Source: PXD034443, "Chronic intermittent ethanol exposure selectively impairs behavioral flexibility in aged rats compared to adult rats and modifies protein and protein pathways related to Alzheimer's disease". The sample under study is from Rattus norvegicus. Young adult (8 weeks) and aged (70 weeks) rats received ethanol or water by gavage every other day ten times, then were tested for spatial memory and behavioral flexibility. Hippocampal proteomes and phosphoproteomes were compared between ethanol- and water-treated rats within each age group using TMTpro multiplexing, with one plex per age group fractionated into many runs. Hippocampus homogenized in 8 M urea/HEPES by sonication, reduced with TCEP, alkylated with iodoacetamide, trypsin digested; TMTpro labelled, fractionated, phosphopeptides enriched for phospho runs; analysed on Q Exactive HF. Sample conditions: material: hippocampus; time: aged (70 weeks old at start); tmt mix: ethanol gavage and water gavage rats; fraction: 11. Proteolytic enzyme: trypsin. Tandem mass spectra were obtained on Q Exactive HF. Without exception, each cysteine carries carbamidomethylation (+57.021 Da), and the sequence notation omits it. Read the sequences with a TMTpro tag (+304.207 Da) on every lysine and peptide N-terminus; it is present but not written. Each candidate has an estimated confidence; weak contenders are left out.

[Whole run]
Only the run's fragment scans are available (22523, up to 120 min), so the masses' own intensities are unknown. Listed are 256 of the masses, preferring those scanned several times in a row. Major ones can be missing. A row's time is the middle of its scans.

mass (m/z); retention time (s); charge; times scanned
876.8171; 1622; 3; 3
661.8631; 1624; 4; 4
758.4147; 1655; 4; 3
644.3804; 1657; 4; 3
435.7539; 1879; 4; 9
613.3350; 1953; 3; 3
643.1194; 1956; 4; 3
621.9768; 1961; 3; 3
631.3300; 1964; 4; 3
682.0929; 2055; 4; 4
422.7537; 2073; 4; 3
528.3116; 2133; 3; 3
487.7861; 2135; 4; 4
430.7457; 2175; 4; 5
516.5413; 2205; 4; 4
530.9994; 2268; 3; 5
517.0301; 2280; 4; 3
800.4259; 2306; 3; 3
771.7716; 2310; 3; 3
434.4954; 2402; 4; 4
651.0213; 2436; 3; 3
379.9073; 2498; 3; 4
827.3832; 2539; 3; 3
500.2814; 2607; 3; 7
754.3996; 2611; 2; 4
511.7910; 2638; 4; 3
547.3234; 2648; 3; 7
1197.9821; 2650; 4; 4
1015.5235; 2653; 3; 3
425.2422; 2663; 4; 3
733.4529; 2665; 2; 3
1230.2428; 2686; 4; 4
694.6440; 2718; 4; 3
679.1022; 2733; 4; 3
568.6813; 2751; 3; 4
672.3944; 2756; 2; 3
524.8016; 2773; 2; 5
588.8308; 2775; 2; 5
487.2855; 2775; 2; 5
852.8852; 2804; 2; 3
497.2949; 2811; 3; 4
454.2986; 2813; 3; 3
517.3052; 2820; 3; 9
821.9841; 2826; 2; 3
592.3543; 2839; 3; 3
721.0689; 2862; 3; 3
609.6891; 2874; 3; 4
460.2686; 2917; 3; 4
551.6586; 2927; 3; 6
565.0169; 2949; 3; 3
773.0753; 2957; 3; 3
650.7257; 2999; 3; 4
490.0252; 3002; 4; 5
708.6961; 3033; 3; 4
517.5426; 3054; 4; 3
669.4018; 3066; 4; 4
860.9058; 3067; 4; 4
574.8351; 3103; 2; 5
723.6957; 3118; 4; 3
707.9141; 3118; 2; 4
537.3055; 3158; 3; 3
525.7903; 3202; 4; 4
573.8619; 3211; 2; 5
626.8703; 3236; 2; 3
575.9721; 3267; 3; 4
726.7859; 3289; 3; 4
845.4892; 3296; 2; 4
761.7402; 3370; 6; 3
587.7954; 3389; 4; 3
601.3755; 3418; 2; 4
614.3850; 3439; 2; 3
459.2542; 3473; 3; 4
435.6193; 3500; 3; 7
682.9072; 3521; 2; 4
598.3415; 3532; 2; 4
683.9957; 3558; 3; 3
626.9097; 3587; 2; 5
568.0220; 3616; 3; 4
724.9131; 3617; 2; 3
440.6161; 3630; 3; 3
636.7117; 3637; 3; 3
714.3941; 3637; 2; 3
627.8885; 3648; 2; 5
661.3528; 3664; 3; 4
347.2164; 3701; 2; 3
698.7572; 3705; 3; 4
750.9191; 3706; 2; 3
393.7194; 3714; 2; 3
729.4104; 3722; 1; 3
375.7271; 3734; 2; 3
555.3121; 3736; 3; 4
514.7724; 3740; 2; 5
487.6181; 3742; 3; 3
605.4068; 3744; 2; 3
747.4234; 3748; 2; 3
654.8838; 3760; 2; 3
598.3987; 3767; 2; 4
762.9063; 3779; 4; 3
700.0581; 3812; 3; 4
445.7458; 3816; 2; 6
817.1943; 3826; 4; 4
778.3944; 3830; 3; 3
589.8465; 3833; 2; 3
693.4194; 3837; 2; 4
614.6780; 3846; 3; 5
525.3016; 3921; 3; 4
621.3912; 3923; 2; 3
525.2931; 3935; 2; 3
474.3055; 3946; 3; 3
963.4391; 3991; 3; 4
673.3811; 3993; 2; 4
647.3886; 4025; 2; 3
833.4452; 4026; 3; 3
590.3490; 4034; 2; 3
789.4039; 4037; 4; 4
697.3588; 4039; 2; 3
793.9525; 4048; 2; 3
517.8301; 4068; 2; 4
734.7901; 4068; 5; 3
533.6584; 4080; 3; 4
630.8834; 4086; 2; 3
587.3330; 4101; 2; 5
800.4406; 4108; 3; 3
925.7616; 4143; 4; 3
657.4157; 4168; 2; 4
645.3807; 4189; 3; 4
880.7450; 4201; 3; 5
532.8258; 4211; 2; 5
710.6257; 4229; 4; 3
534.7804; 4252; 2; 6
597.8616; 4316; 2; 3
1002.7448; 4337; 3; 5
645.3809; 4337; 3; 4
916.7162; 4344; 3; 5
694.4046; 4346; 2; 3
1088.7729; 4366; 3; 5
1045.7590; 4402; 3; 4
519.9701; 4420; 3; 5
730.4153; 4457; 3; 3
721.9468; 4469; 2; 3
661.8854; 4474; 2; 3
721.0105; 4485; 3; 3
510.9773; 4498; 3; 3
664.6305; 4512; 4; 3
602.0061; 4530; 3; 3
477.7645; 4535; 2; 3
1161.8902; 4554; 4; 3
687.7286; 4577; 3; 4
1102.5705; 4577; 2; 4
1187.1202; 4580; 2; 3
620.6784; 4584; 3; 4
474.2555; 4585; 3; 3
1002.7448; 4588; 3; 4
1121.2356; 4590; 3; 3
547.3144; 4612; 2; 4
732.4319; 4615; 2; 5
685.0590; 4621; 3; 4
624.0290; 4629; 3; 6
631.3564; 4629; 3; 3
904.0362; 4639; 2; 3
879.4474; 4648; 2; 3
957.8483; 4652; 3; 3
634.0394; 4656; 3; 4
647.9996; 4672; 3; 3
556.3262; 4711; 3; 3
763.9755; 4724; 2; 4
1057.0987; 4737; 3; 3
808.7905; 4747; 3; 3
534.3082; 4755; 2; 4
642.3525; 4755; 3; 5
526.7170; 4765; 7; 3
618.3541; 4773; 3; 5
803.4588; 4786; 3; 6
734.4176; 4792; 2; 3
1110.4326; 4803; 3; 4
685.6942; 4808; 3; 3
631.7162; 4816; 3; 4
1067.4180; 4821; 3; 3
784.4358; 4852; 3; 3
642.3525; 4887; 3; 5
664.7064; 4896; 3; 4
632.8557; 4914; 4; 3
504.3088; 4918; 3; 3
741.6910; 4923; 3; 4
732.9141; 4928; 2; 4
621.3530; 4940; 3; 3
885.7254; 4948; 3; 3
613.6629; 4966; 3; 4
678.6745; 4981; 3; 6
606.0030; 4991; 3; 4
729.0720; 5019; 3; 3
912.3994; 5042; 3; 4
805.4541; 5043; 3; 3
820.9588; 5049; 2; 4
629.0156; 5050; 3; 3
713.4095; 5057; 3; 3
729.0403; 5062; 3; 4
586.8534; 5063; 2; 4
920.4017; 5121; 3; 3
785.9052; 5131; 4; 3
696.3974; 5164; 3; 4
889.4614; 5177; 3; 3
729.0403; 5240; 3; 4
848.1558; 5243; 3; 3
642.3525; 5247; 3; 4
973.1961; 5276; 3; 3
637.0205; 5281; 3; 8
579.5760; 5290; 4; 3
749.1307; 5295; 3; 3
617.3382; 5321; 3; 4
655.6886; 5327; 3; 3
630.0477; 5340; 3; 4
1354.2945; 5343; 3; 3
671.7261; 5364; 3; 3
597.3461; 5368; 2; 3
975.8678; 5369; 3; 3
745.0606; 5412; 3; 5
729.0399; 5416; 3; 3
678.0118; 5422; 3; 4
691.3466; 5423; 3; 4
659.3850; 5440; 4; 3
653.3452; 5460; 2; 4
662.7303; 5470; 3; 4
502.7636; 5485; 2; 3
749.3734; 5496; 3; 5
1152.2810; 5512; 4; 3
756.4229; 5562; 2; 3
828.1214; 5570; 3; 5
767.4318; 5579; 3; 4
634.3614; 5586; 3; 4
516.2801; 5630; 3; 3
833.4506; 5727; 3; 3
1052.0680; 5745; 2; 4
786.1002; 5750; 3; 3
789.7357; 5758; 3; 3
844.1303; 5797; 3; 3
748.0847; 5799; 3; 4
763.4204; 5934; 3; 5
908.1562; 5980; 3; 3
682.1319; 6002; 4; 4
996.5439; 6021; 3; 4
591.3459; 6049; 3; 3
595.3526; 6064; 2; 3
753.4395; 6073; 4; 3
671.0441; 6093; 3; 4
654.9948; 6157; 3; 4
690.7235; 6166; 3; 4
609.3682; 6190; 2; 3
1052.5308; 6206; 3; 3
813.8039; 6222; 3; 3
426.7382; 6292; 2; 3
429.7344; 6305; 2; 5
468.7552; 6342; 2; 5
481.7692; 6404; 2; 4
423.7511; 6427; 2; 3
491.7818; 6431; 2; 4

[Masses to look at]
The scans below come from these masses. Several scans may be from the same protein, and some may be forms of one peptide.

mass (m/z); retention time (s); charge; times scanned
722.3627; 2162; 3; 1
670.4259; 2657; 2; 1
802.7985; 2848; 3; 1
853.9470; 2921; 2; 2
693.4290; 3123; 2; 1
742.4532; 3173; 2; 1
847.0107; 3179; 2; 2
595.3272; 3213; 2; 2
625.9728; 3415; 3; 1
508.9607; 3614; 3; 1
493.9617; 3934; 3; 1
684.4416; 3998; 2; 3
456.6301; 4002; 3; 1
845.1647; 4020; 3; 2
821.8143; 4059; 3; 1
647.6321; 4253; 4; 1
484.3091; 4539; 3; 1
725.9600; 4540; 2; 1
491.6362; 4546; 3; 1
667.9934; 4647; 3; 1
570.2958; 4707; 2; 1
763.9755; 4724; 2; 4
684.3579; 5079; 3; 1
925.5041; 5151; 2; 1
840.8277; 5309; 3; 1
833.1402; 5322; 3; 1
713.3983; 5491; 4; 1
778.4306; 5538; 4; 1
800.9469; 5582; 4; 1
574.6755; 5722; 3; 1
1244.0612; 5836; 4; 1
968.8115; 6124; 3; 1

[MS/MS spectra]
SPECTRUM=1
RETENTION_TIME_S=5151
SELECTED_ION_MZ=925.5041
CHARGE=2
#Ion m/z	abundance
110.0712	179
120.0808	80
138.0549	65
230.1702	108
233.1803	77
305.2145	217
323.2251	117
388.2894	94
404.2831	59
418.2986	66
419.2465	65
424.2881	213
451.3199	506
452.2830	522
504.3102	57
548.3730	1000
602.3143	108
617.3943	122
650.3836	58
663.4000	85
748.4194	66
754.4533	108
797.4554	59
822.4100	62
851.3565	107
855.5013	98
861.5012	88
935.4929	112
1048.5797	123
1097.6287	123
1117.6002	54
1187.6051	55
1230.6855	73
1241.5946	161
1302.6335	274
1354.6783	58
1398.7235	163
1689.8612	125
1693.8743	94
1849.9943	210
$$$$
Peptide: FPTFNFEDPK
P(correct): 99%
Peak labels:
120.0808	immonium F
305.2145	intact tag
424.2881	a1
451.3199	y1
452.2830	b1
548.3730	y2
650.3836	b3
663.4000	y3
797.4554	b4
1187.6051	b7
1302.6335	b8
1398.7235	y9
1849.9943	prec

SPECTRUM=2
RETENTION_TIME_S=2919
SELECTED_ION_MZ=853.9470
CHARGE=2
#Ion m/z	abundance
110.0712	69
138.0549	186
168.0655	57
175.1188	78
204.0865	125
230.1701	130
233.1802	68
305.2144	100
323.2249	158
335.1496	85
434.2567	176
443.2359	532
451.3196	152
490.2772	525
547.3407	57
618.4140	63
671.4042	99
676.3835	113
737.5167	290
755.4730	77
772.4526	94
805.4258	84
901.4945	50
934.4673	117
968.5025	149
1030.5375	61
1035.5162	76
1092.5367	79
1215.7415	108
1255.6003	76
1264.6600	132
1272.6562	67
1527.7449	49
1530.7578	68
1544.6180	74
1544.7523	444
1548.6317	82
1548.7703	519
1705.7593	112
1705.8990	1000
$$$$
Peptide: ELESTIATDPGNR
P(correct): 90%
Peak labels:
175.1188	y1
305.2144	intact tag
434.2567	b1
443.2359	y4
547.3407	b2
676.3835	b3
1264.6600	b9

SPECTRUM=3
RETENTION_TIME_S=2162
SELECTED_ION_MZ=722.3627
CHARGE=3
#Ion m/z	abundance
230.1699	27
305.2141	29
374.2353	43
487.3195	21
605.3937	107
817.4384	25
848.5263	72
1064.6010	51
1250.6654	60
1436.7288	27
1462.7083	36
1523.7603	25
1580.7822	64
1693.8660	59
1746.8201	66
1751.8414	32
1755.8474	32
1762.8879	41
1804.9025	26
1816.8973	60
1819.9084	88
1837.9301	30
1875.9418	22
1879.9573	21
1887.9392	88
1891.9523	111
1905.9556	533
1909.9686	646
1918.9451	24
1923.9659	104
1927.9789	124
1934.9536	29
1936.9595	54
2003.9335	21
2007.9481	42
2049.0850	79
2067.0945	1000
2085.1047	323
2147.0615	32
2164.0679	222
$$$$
Peptide: S[Phospho]LGSGEGESESRPGK
P(correct): 90%
Peak labels:
305.2141	intact tag
487.3195	b2-98
605.3937	y3
817.4384	b6-98
848.5263	y5
1064.6010	y7
1250.6654	y9
1436.7288	y11
1462.7083	b12-98
1523.7603	y12
1580.7822	y13
1693.8660	y14

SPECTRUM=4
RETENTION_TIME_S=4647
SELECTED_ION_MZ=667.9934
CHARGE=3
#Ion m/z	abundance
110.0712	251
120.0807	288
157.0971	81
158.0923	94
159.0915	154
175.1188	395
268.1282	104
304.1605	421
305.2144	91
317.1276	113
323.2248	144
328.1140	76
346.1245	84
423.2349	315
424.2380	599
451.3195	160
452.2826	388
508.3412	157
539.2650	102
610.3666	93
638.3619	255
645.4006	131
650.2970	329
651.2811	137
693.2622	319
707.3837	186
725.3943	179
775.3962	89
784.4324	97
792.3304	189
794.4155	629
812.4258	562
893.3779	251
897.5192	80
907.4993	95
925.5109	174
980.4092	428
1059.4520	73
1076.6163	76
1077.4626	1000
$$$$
Peptide: FWSSLPSTVCNDER
P(correct): 99%
Peak labels:
120.0807	immonium F
158.0923	y1-17
159.0915	immonium W
175.1188	y1
304.1605	y2
305.2144	intact tag
452.2826	b1
610.3666	a2
638.3619	b2
693.2622	y5
707.3837	b3-18
725.3943	b3
784.4324	a4
792.3304	y6
794.4155	b4-18
812.4258	b4
893.3779	y7
897.5192	a5
907.4993	b5-18
925.5109	b5
980.4092	y8
1059.4520	y9-18
1077.4626	y9

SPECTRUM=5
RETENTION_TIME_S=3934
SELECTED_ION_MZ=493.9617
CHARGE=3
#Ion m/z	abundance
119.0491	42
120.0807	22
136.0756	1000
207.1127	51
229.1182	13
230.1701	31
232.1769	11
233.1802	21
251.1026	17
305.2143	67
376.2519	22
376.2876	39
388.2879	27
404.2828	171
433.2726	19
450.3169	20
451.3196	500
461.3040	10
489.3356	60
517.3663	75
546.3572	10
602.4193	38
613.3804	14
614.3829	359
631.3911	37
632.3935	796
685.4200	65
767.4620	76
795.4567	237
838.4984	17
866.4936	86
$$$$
Peptide: VLDYAYK
P(correct): 99%
Peak labels:
136.0756	immonium Y
229.1182	LD internal
305.2143	intact tag
376.2876	a1
404.2828	b1
451.3196	y1
517.3663	b2
614.3829	y2
632.3935	b3
685.4200	y3
767.4620	a4
795.4567	b4
838.4984	a5
866.4936	b5

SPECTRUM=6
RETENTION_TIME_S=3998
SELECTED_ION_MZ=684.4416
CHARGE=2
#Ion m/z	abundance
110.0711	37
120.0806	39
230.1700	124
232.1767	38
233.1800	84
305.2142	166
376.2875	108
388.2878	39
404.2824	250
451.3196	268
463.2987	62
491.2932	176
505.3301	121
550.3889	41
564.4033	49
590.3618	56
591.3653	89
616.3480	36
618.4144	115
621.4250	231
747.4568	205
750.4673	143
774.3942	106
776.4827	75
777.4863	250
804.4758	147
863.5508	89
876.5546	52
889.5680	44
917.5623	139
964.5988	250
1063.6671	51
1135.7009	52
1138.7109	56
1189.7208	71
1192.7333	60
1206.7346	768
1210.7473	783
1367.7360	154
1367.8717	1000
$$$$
Peptide: VTLEGLK
P(correct): 99%
Peak labels:
305.2142	intact tag
376.2875	a1
404.2824	b1
451.3196	y1
505.3301	b2
564.4033	y2
618.4144	b3
621.4250	y3
747.4568	b4
750.4673	y4
776.4827	a5
804.4758	b5
863.5508	y5
889.5680	a6
917.5623	b6
964.5988	y6
1367.8717	prec

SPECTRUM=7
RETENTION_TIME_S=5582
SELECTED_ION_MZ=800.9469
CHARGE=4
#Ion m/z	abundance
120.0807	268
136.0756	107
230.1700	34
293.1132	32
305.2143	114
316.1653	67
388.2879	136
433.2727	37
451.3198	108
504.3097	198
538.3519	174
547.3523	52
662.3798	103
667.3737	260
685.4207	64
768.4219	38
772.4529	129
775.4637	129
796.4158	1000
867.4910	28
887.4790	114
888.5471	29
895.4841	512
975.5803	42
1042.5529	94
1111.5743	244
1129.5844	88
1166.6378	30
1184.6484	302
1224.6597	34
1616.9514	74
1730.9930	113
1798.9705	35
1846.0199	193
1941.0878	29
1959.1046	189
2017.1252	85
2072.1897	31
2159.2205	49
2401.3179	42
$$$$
Peptide: GAAYEVFSIIDNKPSIDSFSK
P(correct): 99%
Peak labels:
120.0807	immonium F
136.0756	immonium Y
293.1132	YE internal
305.2143	intact tag
433.2727	b2
451.3198	y1
504.3097	b3
538.3519	y2
547.3523	NK internal
662.3798	DNK internal
667.3737	b4
685.4207	y3
768.4219	a5
772.4529	y4
775.4637	IDNK internal
796.4158	b5
867.4910	a6
887.4790	y5
895.4841	b6
1042.5529	b7
1111.5743	b8-18
1129.5844	b8
1166.6378	y8-18
1184.6484	y8
1224.6597	b9-18
1616.9514	y9
1730.9930	y10
1846.0199	y11
1941.0878	y12-18
1959.1046	y12
2017.1252	b13
2072.1897	y13
2159.2205	y14

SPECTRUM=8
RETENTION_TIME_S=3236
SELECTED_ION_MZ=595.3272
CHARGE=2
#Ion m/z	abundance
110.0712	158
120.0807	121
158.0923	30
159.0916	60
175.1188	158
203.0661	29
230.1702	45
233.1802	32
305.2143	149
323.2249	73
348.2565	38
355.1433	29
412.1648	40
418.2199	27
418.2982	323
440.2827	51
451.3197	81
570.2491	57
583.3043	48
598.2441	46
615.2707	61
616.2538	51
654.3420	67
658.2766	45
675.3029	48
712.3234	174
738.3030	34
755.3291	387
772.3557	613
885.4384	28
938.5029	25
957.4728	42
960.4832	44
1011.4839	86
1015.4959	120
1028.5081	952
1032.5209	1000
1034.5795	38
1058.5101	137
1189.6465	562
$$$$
Peptide: IPPCGWR
P(correct): 99%
Peak labels:
158.0923	y1-17
159.0916	immonium W
175.1188	y1
305.2143	intact tag
355.1433	PPC internal
412.1648	PPCG internal
418.2199	y3
418.2982	b1
598.2441	PPCGW internal
658.2766	y5-17
675.3029	y5
755.3291	y6-17
772.3557	y6
1189.6465	prec

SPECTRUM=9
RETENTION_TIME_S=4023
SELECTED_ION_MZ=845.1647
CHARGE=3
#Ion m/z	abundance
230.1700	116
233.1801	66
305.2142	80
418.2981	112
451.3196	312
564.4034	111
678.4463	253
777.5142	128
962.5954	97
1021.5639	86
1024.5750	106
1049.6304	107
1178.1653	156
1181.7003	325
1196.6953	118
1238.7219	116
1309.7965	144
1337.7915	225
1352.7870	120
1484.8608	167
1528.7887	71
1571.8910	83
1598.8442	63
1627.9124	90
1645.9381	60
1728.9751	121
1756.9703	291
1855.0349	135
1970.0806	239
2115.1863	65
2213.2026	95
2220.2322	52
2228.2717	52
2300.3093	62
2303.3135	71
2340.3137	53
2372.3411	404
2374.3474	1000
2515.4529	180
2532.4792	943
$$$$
Peptide: LSEKN[Deamidated]GVFSGQVNIK
P(correct): 98%
Peak labels:
305.2142	intact tag
418.2981	b1
451.3196	y1
564.4034	y2
678.4463	y3
777.5142	y4
962.5954	y6
1049.6304	y7
1181.7003	b5
1196.6953	y8
1238.7219	b6
1309.7965	a7
1337.7915	b7
1352.7870	y10
1484.8608	b8
1571.8910	b9
1728.9751	a11
1756.9703	b11
1970.0806	b13

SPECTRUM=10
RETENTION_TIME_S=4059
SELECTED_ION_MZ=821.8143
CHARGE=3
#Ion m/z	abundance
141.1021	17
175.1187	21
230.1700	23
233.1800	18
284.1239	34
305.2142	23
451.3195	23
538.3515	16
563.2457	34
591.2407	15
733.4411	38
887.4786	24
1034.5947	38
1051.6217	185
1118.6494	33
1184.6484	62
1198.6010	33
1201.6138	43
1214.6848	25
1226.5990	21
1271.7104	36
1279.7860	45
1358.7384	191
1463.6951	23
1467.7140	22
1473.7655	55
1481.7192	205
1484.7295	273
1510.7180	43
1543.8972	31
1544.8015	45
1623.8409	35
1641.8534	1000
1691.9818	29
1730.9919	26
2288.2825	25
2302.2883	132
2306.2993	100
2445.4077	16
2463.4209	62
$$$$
Relative to scan 7, this peptide measures about 737.34 Da lighter. Shared peaks include that scan's y1, y2, y5, y8 and y10. Moved by the same mass: that scan's b13 to 1279.7860 (b6 here).
Peptide: SIIDNKPSIDSFSK
P(correct): 90%
Peak labels:
305.2142	intact tag
451.3195	y1
538.3515	y2
733.4411	b4
887.4786	y5
1184.6484	y8
1279.7860	b6
1691.9818	b10
1730.9919	y10
2463.4209	prec

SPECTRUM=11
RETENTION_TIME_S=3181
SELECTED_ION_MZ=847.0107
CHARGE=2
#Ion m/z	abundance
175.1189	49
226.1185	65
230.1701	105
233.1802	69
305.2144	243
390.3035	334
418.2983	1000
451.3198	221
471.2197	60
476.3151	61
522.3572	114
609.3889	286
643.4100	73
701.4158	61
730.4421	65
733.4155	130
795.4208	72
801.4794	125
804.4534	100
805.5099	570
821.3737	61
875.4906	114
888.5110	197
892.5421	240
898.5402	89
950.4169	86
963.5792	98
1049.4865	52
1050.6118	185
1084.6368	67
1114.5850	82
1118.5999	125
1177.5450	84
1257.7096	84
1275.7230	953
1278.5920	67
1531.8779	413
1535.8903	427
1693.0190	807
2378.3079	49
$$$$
Peptide: LPQSASPVSAK
P(correct): 99%
Peak labels:
226.1185	PQ internal
305.2144	intact tag
390.3035	a1
418.2983	b1
451.3198	y1
471.2197	PQSAS internal
522.3572	y2
609.3889	y3
643.4100	b3
730.4421	b4
801.4794	b5
805.5099	y5
888.5110	b6
892.5421	y6
963.5792	y7
1050.6118	y8
1084.6368	b8
1257.7096	y10-18
1275.7230	y10
1693.0190	prec

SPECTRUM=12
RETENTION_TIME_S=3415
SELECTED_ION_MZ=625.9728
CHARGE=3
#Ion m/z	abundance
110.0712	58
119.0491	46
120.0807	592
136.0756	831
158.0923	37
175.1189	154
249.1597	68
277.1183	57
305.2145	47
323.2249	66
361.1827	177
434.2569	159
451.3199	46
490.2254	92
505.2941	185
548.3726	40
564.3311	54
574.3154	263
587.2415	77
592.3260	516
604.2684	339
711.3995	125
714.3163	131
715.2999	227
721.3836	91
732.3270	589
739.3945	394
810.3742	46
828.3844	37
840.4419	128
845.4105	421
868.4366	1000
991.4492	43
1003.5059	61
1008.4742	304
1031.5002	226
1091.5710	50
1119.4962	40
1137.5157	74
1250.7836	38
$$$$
Peptide: EASFEYLQNEGER
P(correct): 99%
Peak labels:
120.0807	immonium F
136.0756	immonium Y
158.0923	y1-17
175.1189	y1
277.1183	FE internal
305.2145	intact tag
361.1827	y3
434.2569	b1
490.2254	y4
505.2941	b2
564.3311	a3
574.3154	b3-18
587.2415	y5-17
592.3260	b3
604.2684	y5
711.3995	a4
714.3163	y6-18
715.2999	y6-17
721.3836	b4-18
732.3270	y6
739.3945	b4
828.3844	y7-17
840.4419	a5
845.4105	y7
868.4366	b5
991.4492	y8-17
1003.5059	a6
1008.4742	y8
1031.5002	b6
1119.4962	y9-18
1137.5157	y9

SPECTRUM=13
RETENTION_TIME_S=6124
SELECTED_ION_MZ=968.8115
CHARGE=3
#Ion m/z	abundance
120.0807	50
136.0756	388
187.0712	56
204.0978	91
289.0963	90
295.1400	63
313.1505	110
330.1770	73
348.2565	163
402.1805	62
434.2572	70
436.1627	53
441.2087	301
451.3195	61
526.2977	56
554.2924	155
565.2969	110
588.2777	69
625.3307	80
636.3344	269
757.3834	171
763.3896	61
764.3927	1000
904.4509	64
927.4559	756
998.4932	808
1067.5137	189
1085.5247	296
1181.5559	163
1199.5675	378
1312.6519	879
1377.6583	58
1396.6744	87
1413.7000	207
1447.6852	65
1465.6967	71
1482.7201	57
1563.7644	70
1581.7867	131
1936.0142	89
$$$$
Peptide: EMAQYASNITSVLCQFPSQQIAN
P(correct): 99%
Peak labels:
120.0807	immonium F
136.0756	immonium Y
187.0712	y2-17
204.0978	y2
289.0963	CQ internal
295.1400	PSQ-18 internal
313.1505	PSQ internal
402.1805	LCQ internal
434.2572	b1
436.1627	CQF internal
441.2087	PSQQ internal
554.2924	PSQQI internal
565.2969	b2
625.3307	PSQQIA internal
636.3344	b3
757.3834	y7
764.3927	b4
904.4509	y8
927.4559	b5
998.4932	b6
1067.5137	b7-18
1085.5247	b7
1181.5559	b8-18
1199.5675	b8
1312.6519	b9
1396.6744	b10-17
1413.7000	b10
1482.7201	b11-18
1581.7867	b12-18

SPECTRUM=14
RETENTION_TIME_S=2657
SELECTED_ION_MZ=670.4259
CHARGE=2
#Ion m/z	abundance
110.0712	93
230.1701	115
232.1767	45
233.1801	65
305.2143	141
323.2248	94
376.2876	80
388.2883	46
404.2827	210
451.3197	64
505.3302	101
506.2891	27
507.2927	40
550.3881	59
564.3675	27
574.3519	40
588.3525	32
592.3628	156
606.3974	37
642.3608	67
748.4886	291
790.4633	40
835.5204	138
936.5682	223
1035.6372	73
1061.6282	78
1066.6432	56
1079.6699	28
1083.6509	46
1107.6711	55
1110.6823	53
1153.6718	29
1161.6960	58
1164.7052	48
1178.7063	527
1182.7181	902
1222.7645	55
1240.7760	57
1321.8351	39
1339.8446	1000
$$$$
Peptide: VTSPTKV
P(correct): 99%
Peak labels:
305.2143	intact tag
376.2876	a1
404.2827	b1
505.3302	b2
550.3881	y2
564.3675	a3
574.3519	b3-18
592.3628	b3
748.4886	y4
790.4633	b5
835.5204	y5
936.5682	y6
1222.7645	b6
1339.8446	prec

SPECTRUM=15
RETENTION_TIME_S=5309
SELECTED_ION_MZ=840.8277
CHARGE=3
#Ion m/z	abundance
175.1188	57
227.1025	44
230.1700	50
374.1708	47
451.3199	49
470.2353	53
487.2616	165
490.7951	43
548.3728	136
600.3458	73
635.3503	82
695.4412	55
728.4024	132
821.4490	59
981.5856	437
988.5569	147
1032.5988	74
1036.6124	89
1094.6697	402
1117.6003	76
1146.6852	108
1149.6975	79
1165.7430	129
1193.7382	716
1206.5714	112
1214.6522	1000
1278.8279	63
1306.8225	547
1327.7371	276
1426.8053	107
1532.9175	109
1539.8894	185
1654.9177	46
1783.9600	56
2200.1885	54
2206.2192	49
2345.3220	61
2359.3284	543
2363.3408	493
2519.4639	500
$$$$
Peptide: KEDLVLPEFLQLPSQR
P(correct): 99%
Peak labels:
175.1188	y1
227.1025	PE internal
374.1708	PEF internal
470.2353	y4-17
487.2616	y4
600.3458	y5
728.4024	y6
981.5856	b3
988.5569	y8
1094.6697	b4
1117.6003	y9
1165.7430	a5
1193.7382	b5
1214.6522	y10
1278.8279	a6
1306.8225	b6
1327.7371	y11
1426.8053	y12
1532.9175	b8
1539.8894	y13
1654.9177	y14
1783.9600	y15

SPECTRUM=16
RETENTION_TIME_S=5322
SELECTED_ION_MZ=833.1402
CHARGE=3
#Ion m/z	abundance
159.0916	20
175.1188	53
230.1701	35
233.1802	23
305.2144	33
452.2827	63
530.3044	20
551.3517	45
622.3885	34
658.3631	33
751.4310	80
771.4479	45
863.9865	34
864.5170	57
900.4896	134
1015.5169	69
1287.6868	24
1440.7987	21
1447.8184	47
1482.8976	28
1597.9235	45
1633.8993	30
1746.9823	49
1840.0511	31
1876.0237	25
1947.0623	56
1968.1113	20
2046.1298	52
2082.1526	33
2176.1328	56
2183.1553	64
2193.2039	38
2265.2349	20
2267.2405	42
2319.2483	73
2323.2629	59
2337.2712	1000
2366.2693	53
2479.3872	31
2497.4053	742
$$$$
Peptide: FVAELWKDEIQNIQR
P(correct): 99%
Peak labels:
159.0916	immonium W
175.1188	y1
305.2144	intact tag
452.2827	b1
530.3044	y4
551.3517	b2
622.3885	b3
658.3631	y5
751.4310	b4
771.4479	y6
863.9865	b9(2+)
864.5170	b5
900.4896	y7
1015.5169	y8
1447.8184	y9
1482.8976	b7
1597.9235	b8
1633.8993	y10
1746.9823	y11
1840.0511	b10
1876.0237	y12
1947.0623	y13
1968.1113	b11
2046.1298	y14
2082.1526	b12
2497.4053	prec

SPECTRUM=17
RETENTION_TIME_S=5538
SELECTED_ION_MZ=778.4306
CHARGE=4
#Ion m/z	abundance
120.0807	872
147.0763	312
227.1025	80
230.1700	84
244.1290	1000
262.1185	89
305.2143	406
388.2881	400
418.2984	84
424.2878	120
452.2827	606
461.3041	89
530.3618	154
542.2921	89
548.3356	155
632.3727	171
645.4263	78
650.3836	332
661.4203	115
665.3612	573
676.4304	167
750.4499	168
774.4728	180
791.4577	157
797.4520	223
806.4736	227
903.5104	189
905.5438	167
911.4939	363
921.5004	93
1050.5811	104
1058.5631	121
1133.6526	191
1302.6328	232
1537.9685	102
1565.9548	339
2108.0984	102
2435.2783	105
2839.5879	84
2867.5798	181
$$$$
Against scan 1, this peptide measures about 1260.70 Da heavier. Recurring here: that scan's b1, b3, b4 and b8.
Peptide: FPTFNFEDPKFEVLDKPQ
P(correct): 99%
Peak labels:
120.0807	immonium F
147.0763	y1
227.1025	y2-17
244.1290	y2
262.1185	FN internal
305.2143	intact tag
424.2878	a1
452.2827	b1
530.3618	PK internal
548.3356	DK internal
632.3727	b3-18
650.3836	b3
661.4203	LDK internal
676.4304	y3
791.4577	y4
797.4520	b4
806.4736	PKFE internal
905.5438	PKFEV internal
911.4939	b5
1058.5631	b6
1302.6328	b8
2108.0984	b12
2435.2783	b15
2839.5879	a16
2867.5798	b16

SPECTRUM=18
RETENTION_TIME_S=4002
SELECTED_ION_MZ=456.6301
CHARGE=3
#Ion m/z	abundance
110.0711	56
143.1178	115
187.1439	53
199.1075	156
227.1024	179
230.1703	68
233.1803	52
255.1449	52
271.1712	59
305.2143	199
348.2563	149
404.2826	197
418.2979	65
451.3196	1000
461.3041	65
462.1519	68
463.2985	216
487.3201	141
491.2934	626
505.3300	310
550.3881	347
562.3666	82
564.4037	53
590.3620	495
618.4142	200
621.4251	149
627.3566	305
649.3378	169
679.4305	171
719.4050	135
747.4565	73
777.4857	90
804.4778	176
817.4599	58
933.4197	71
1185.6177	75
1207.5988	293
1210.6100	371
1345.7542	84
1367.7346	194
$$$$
The same neutral mass as scan 6, in a different charge state and at about the same time. Recurring here: scan 6's b1, b2, b3, b4, b5, y1, y2 and y3.
Peptide: VTLEGLK
P(correct): 99%
Peak labels:
305.2143	intact tag
404.2826	b1
451.3196	y1
487.3201	b2-18
505.3300	b2
564.4037	y2
618.4142	b3
621.4251	y3
747.4565	b4
804.4778	b5

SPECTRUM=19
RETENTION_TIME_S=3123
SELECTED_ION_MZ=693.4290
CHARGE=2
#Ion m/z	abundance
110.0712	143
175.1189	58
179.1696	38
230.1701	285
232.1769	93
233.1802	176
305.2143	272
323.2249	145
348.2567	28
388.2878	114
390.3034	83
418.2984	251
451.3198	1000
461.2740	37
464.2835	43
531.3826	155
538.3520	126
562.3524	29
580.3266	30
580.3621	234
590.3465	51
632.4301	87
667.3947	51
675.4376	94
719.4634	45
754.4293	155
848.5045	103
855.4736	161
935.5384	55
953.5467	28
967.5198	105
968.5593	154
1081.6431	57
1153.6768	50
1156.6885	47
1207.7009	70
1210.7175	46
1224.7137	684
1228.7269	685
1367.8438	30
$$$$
Peptide: LLTSESK
P(correct): 99%
Peak labels:
305.2143	intact tag
390.3034	a1
418.2984	b1
451.3198	y1
531.3826	b2
538.3520	y2
632.4301	b3
667.3947	y3
719.4634	b4
754.4293	y4
848.5045	b5
855.4736	y5
935.5384	b6
968.5593	y6

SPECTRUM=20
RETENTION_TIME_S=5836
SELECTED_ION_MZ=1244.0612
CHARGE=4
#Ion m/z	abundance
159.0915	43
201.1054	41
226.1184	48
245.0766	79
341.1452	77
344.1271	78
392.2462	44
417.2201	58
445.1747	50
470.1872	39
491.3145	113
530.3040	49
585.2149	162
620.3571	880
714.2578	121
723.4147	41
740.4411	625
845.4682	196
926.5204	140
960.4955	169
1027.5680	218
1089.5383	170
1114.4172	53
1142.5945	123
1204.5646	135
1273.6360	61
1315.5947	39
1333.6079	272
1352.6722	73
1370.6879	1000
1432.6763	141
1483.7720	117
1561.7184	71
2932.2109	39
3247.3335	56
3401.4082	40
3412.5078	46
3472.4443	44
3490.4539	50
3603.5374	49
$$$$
Peptide: SVEPQDEDEVEGDMLEDEEEEGHWEATALPMDTWPLLQNR
P(correct): 99%
Peak labels:
159.0915	immonium W
226.1184	PQ internal
245.0766	DE internal
341.1452	PQD internal
344.1271	PMD internal
392.2462	b1
417.2201	y3
445.1747	PMDT internal
470.1872	EPQD internal
491.3145	b2
530.3040	y4
585.2149	PQDED internal
620.3571	b3
714.2578	PQDEDE internal
723.4147	y6-17
740.4411	y6
845.4682	b5
926.5204	y7
960.4955	b6
1027.5680	y8
1089.5383	b7
1142.5945	y9
1204.5646	b8
1273.6360	y10
1315.5947	b9-18
1333.6079	b9
1352.6722	y11-18
1370.6879	y11
1432.6763	b10
1483.7720	y12
1561.7184	b11
2932.2109	b23
3247.3335	b25
3401.4082	b27-18
3412.5078	y29
3472.4443	b28-18
3490.4539	b28
3603.5374	b29

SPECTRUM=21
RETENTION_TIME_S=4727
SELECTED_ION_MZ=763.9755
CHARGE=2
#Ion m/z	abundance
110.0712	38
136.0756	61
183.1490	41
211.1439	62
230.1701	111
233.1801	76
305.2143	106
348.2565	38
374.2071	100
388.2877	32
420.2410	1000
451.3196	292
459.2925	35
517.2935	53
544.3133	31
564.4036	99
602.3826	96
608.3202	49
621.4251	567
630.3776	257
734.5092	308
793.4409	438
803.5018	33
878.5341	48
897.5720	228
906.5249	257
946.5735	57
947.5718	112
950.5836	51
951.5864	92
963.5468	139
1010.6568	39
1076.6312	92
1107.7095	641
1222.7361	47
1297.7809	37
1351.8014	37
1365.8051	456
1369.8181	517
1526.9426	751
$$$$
Peptide: DPLYIGLK
P(correct): 99%
Peak labels:
136.0756	immonium Y
183.1490	PL-28 internal
211.1439	PL internal
305.2143	intact tag
374.2071	PLY internal
420.2410	b1
451.3196	y1
517.2935	b2
544.3133	PLYIG internal
564.4036	y2
602.3826	a3
621.4251	y3
630.3776	b3
734.5092	y4
793.4409	b4
878.5341	a5
897.5720	y5
906.5249	b5
963.5468	b6
1010.6568	y6
1076.6312	b7
1107.7095	y7
1526.9426	prec

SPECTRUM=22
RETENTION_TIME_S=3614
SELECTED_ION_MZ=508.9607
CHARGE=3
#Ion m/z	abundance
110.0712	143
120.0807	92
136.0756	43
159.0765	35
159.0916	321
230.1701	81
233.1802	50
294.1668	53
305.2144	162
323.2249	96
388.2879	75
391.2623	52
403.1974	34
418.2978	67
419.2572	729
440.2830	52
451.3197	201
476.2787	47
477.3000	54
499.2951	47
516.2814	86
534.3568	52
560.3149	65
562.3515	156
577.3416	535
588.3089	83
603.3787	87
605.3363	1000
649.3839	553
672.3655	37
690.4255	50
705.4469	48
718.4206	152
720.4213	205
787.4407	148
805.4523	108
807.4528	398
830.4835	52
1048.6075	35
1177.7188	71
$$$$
Peptide: NWLSADT[Dehydrated]K
P(correct): 80%
Not ruled out: NWLSAD[Dehydrated]TK, 10%
Peak labels for the leading candidate:
159.0765	SA internal
159.0916	immonium W
305.2144	intact tag
391.2623	a1
419.2572	b1
451.3197	y1
534.3568	y2
577.3416	a2
588.3089	b2-17
605.3363	b2
649.3839	y3
690.4255	a3
718.4206	b3
720.4213	y4
787.4407	b4-18
805.4523	b4
807.4528	y5

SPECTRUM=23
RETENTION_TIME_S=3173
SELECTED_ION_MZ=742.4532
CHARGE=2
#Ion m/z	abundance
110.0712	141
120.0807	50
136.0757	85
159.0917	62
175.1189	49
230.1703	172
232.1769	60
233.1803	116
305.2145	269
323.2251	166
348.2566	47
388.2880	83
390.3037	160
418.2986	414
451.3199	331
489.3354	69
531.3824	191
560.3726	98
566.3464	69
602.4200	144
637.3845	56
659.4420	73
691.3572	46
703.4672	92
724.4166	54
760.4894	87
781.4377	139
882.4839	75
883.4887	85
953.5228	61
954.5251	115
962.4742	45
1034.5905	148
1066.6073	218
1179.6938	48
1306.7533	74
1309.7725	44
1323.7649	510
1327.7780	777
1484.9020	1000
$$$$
Peptide: ILATGSADK
P(correct): 99%
Peak labels:
305.2145	intact tag
390.3037	a1
418.2986	b1
451.3199	y1
531.3824	b2
566.3464	y2
602.4200	b3
637.3845	y3
703.4672	b4
724.4166	y4
760.4894	b5
781.4377	y5
882.4839	y6
953.5228	y7
1066.6073	y8

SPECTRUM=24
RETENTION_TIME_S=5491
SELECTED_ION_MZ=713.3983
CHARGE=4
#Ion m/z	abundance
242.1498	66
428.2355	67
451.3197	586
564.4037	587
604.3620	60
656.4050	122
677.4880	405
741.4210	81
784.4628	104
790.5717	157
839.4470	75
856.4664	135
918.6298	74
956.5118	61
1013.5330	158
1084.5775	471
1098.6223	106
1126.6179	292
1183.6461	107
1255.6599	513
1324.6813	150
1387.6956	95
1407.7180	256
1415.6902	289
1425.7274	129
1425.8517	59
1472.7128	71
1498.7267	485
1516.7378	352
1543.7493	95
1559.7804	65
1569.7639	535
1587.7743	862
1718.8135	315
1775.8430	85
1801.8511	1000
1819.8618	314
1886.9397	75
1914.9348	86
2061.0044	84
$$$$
Peptide: TLHQGDGLECTAMTIQILLK
P(correct): 99%
Peak labels:
242.1498	IQ internal
451.3197	y1
564.4037	y2
656.4050	b3
677.4880	y3
784.4628	b4
790.5717	y4
918.6298	y5
956.5118	b6
1013.5330	b7
1098.6223	a8
1126.6179	b8
1255.6599	b9
1387.6956	a10
1415.6902	b10
1498.7267	b11-18
1516.7378	b11
1559.7804	a12
1569.7639	b12-18
1587.7743	b12
1718.8135	b13
1801.8511	b14-18
1819.8618	b14
1914.9348	b15-18
2061.0044	b16

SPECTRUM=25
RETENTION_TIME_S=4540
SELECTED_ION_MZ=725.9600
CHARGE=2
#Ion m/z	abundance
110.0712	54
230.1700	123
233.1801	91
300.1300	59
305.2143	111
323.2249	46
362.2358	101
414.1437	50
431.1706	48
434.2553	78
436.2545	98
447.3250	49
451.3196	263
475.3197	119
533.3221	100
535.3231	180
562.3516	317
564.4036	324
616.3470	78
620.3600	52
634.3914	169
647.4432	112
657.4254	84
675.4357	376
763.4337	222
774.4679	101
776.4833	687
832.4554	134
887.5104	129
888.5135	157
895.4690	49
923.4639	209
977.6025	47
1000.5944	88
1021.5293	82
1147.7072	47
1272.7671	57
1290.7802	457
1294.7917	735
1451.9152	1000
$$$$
Peptide: GLSLPDIK
P(correct): 99%
Peak labels:
305.2143	intact tag
362.2358	b1
447.3250	a2
451.3196	y1
475.3197	b2
562.3516	b3
564.4036	y2
647.4432	a4
657.4254	b4-18
675.4357	b4
776.4833	y4
887.5104	b6
1000.5944	b7

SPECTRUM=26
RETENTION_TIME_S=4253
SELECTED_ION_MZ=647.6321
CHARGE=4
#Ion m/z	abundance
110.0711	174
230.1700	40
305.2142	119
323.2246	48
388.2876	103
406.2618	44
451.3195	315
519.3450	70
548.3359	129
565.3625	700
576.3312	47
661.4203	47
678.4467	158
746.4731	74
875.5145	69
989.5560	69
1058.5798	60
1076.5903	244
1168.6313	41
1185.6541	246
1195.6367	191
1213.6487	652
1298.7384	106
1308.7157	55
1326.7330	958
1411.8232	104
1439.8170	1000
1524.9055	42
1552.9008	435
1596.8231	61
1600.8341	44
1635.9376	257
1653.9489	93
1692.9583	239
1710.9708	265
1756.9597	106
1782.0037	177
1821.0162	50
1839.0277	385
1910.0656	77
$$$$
Peptide: TIQVENSHLILTGAGALNK
P(correct): 99%
Peak labels:
110.0711	immonium H
305.2142	intact tag
406.2618	b1
451.3195	y1
519.3450	b2
548.3359	y2-17
565.3625	y2
661.4203	y3-17
678.4467	y3
746.4731	b4
875.5145	b5
989.5560	b6
1058.5798	b7-18
1076.5903	b7
1185.6541	a8
1195.6367	b8-18
1213.6487	b8
1298.7384	a9
1308.7157	b9-18
1326.7330	b9
1411.8232	a10
1439.8170	b10
1524.9055	a11
1552.9008	b11
1635.9376	b12-18
1653.9489	b12
1692.9583	b13-18
1710.9708	b13
1782.0037	b14
1821.0162	b15-18
1839.0277	b15
1910.0656	b16

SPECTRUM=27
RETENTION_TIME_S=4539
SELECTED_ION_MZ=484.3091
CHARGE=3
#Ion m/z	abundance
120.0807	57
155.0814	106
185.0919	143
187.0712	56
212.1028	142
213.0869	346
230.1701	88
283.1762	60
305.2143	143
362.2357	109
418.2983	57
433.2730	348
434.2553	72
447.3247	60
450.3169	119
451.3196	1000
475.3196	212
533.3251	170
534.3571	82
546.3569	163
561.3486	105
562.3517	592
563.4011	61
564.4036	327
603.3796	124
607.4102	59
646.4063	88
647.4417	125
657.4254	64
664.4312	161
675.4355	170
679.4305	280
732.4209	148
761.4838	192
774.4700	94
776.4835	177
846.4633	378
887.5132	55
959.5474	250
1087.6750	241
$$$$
Same neutral mass as scan 25, at another charge and at about the same time. The peaks in common include scan 25's b1, b2, b3, b4, b6, y1, y2 and y4.
Peptide: GLSLPDIK
P(correct): 99%
Peak labels:
185.0919	PD-28 internal
213.0869	PD internal
305.2143	intact tag
362.2357	b1
447.3247	a2
451.3196	y1
475.3196	b2
534.3571	a3
562.3517	b3
564.4036	y2
647.4417	a4
657.4254	b4-18
675.4355	b4
679.4305	y3
776.4835	y4
887.5132	b6

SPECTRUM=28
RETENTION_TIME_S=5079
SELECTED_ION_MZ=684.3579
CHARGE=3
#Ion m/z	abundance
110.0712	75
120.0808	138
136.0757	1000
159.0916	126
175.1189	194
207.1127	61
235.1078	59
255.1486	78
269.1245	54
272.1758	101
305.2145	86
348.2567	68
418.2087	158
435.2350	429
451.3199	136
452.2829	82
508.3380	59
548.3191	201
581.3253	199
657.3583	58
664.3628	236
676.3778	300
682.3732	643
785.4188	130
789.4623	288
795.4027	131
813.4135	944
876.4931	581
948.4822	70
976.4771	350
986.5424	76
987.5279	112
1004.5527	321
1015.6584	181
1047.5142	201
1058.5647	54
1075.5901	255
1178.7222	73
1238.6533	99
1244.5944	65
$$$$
Peptide: FETMYAQSLQIPYR
P(correct): 99%
Peak labels:
120.0808	immonium F
136.0757	immonium Y
175.1189	y1
207.1127	YA-28 internal
235.1078	YA internal
305.2145	intact tag
418.2087	y3-17
435.2350	y3
452.2829	b1
548.3191	y4
581.3253	b2
664.3628	b3-18
676.3778	y5
682.3732	b3
785.4188	a4
789.4623	y6
795.4027	b4-18
813.4135	b4
876.4931	y7
948.4822	a5
976.4771	b5
986.5424	y8-18
987.5279	y8-17
1004.5527	y8
1047.5142	b6
1058.5647	y9-17
1075.5901	y9
1238.6533	y10
1244.5944	b8-18

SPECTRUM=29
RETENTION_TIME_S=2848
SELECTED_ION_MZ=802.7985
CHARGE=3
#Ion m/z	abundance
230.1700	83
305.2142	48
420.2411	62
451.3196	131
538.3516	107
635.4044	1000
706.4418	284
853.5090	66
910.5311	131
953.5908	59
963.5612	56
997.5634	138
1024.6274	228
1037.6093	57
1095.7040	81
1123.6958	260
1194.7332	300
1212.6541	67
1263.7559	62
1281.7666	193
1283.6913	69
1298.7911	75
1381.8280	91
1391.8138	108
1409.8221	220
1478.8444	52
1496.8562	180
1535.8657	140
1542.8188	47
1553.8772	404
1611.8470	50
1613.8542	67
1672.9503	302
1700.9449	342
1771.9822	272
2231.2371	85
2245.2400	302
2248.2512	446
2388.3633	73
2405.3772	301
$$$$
Peptide: N[Deamidated]KTAVASQSGFAPSK
P(correct): 99%
Peak labels:
305.2142	intact tag
420.2411	b1
451.3196	y1
538.3516	y2
635.4044	y3
706.4418	y4
853.5090	y5
910.5311	y6
953.5908	b3
997.5634	y7
1024.6274	b4
1095.7040	a5
1123.6958	b5
1194.7332	b6
1212.6541	y9
1263.7559	b7-18
1281.7666	b7
1283.6913	y10
1381.8280	a8
1391.8138	b8-18
1409.8221	b8
1478.8444	b9-18
1496.8562	b9
1535.8657	b10-18
1553.8772	b10
1672.9503	a11
1700.9449	b11
1771.9822	b12

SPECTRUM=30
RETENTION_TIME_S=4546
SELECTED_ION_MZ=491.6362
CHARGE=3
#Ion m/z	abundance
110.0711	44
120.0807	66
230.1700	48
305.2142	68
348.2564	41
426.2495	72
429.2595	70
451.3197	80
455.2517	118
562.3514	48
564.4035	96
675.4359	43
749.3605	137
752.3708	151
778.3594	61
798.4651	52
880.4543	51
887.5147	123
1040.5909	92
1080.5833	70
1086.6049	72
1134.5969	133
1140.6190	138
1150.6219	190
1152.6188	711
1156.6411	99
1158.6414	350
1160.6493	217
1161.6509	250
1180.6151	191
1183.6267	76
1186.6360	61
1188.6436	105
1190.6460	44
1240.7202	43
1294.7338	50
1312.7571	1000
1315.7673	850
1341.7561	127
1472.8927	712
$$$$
Peptide: GLSLPDIK, carrying a sodium ion in place of a proton (+21.982 Da) at an undetermined site
P(correct): 40%
Peak labels:
305.2142	intact tag
451.3197	y1
562.3514	b3
564.4035	y2
675.4359	b4
798.4651	y4
1472.8927	prec

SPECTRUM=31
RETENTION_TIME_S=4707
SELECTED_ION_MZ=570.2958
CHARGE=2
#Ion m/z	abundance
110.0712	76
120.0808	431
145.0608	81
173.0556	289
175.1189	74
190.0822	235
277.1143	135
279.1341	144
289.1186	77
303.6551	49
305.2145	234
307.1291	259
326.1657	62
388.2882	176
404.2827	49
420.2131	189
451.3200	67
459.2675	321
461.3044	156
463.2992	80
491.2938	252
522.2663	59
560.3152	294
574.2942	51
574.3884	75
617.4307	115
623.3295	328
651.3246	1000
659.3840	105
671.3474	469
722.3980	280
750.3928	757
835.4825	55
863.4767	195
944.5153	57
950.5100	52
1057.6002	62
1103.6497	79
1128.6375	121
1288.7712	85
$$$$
Peptide: WCVLSGN
P(correct): 95%
Peak labels:
145.0608	SG internal
173.0556	y2-17
190.0822	y2
277.1143	y3
305.2145	intact tag
463.2992	a1
491.2938	b1
623.3295	a2
651.3246	b2
722.3980	a3
750.3928	b3
835.4825	a4
863.4767	b4
950.5100	b5

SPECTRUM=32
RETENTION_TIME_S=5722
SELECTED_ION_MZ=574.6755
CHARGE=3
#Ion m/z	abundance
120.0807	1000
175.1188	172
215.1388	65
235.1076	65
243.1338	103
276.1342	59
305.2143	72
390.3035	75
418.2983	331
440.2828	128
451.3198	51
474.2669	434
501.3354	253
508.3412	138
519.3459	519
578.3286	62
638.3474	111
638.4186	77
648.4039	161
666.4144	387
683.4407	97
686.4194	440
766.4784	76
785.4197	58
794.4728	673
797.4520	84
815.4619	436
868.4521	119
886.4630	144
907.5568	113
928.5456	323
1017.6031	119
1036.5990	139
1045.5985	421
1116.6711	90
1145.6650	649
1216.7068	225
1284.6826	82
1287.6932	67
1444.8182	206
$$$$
Peptide: ITFQLELVGLER
P(correct): 99%
Peak labels:
120.0807	immonium F
175.1188	y1
215.1388	LE-28 internal
243.1338	LE internal
276.1342	FQ internal
305.2143	intact tag
390.3035	a1
418.2983	b1
474.2669	y4
501.3354	b2-18
519.3459	b2
638.4186	a3
648.4039	b3-18
666.4144	b3
686.4194	y6
766.4784	a4
794.4728	b4
797.4520	y7-18
815.4619	y7
907.5568	b5
928.5456	y8
1036.5990	b6
1287.6932	y11-17

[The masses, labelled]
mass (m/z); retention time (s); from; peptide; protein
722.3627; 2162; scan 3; S[Phospho]LGSGEGESESRPGK; Rgs14
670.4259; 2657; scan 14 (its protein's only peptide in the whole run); VTSPTKV; Cald1 (rests on one peptide)
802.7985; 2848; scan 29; N[Deamidated]KTAVASQSGFAPSK; Anln
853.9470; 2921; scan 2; ELESTIATDPGNR; Dglucy
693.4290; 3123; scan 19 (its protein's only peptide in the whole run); LLTSESK; Tbc1d1 (rests on one peptide)
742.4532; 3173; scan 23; ILATGSADK; Rbbp7
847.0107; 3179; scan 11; LPQSASPVSAK; Hdac6
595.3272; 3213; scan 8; IPPCGWR; Usp5
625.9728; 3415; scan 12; EASFEYLQNEGER; Acaca
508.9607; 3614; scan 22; NWLSADT[Dehydrated]K (site uncertain); Anln
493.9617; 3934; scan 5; VLDYAYK; Me3
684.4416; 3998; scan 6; VTLEGLK; Specc1
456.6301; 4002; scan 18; VTLEGLK; Specc1
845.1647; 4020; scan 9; LSEKN[Deamidated]GVFSGQVNIK; Anln
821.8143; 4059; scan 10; SIIDNKPSIDSFSK; Abcb1a
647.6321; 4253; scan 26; TIQVENSHLILTGAGALNK; Acaca
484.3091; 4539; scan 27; GLSLPDIK; Rgs14
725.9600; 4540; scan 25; GLSLPDIK; Rgs14
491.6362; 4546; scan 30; GLSLPDIK with a sodium ion in place of a proton (+21.982 Da); the site is not settled (only a guess); Rgs14, if the peptide is right
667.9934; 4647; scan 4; FWSSLPSTVCNDER; Gpc4
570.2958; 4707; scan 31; WCVLSGN; Anln
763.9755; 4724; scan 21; DPLYIGLK; Me3
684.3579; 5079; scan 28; FETMYAQSLQIPYR; Abcb1a
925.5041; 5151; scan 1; FPTFNFEDPK; Atp5pf
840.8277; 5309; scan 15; KEDLVLPEFLQLPSQR; Rgs14
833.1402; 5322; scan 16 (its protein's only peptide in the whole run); FVAELWKDEIQNIQR; Myh10 (rests on one peptide)
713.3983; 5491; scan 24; TLHQGDGLECTAMTIQILLK; Cope
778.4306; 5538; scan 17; FPTFNFEDPKFEVLDKPQ; Atp5pf
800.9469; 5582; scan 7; GAAYEVFSIIDNKPSIDSFSK; Abcb1a
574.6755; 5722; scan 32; ITFQLELVGLER; Rgs14
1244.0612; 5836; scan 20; SVEPQDEDEVEGDMLEDEEEEGHWEATALPMDTWPLLQNR; Hdac6
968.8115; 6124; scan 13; EMAQYASNITSVLCQFPSQQIAN; Acaca

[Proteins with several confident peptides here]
- Scans 1 and 17: 2 peptides of ATP synthase peripheral stalk subunit F6, mitochondrial (Atp5pf, P21571). These scans cover residues 90-107 of its 108 residues.
- Scans 3, 15, 25, 27 and 32: 4 peptides of Regulator of G-protein signaling 14 (Rgs14, O08773). These scans cover residues 286-300, 334-341, 372-383 and 521-536 of its 544 residues. Scan 30 may belong here too.
- Scans 5 and 21: 2 peptides of Malic enzyme (Me3, A0A0G2K4C6). These scans cover residues 294-301 and 606-612 of its 658 residues.
- Scans 7, 10 and 28: 3 peptides of P-type phospholipid transporter (Abcb1a, A0A9K3Y745). These scans cover residues 352-372 and 908-921 of its 1272 residues.
- Scans 9, 22, 29 and 31: 4 peptides of Anillin, actin binding protein (Anln, A0A8I6AE50). These scans cover residues 693-707, 779-793, 1016-1022 and 1095-1102 of its 1134 residues.
- Scans 11 and 20: 2 peptides of Protein deacetylase HDAC6 (Hdac6, A0A8I6GM68). These scans cover residues 471-510 and 885-895 of its 1183 residues.
- Scans 12, 13 and 26: 3 peptides of Acetyl-CoA carboxylase 1 (Acaca, P11497). These scans cover residues 920-942, 1435-1447 and 1837-1855 of its 2345 residues.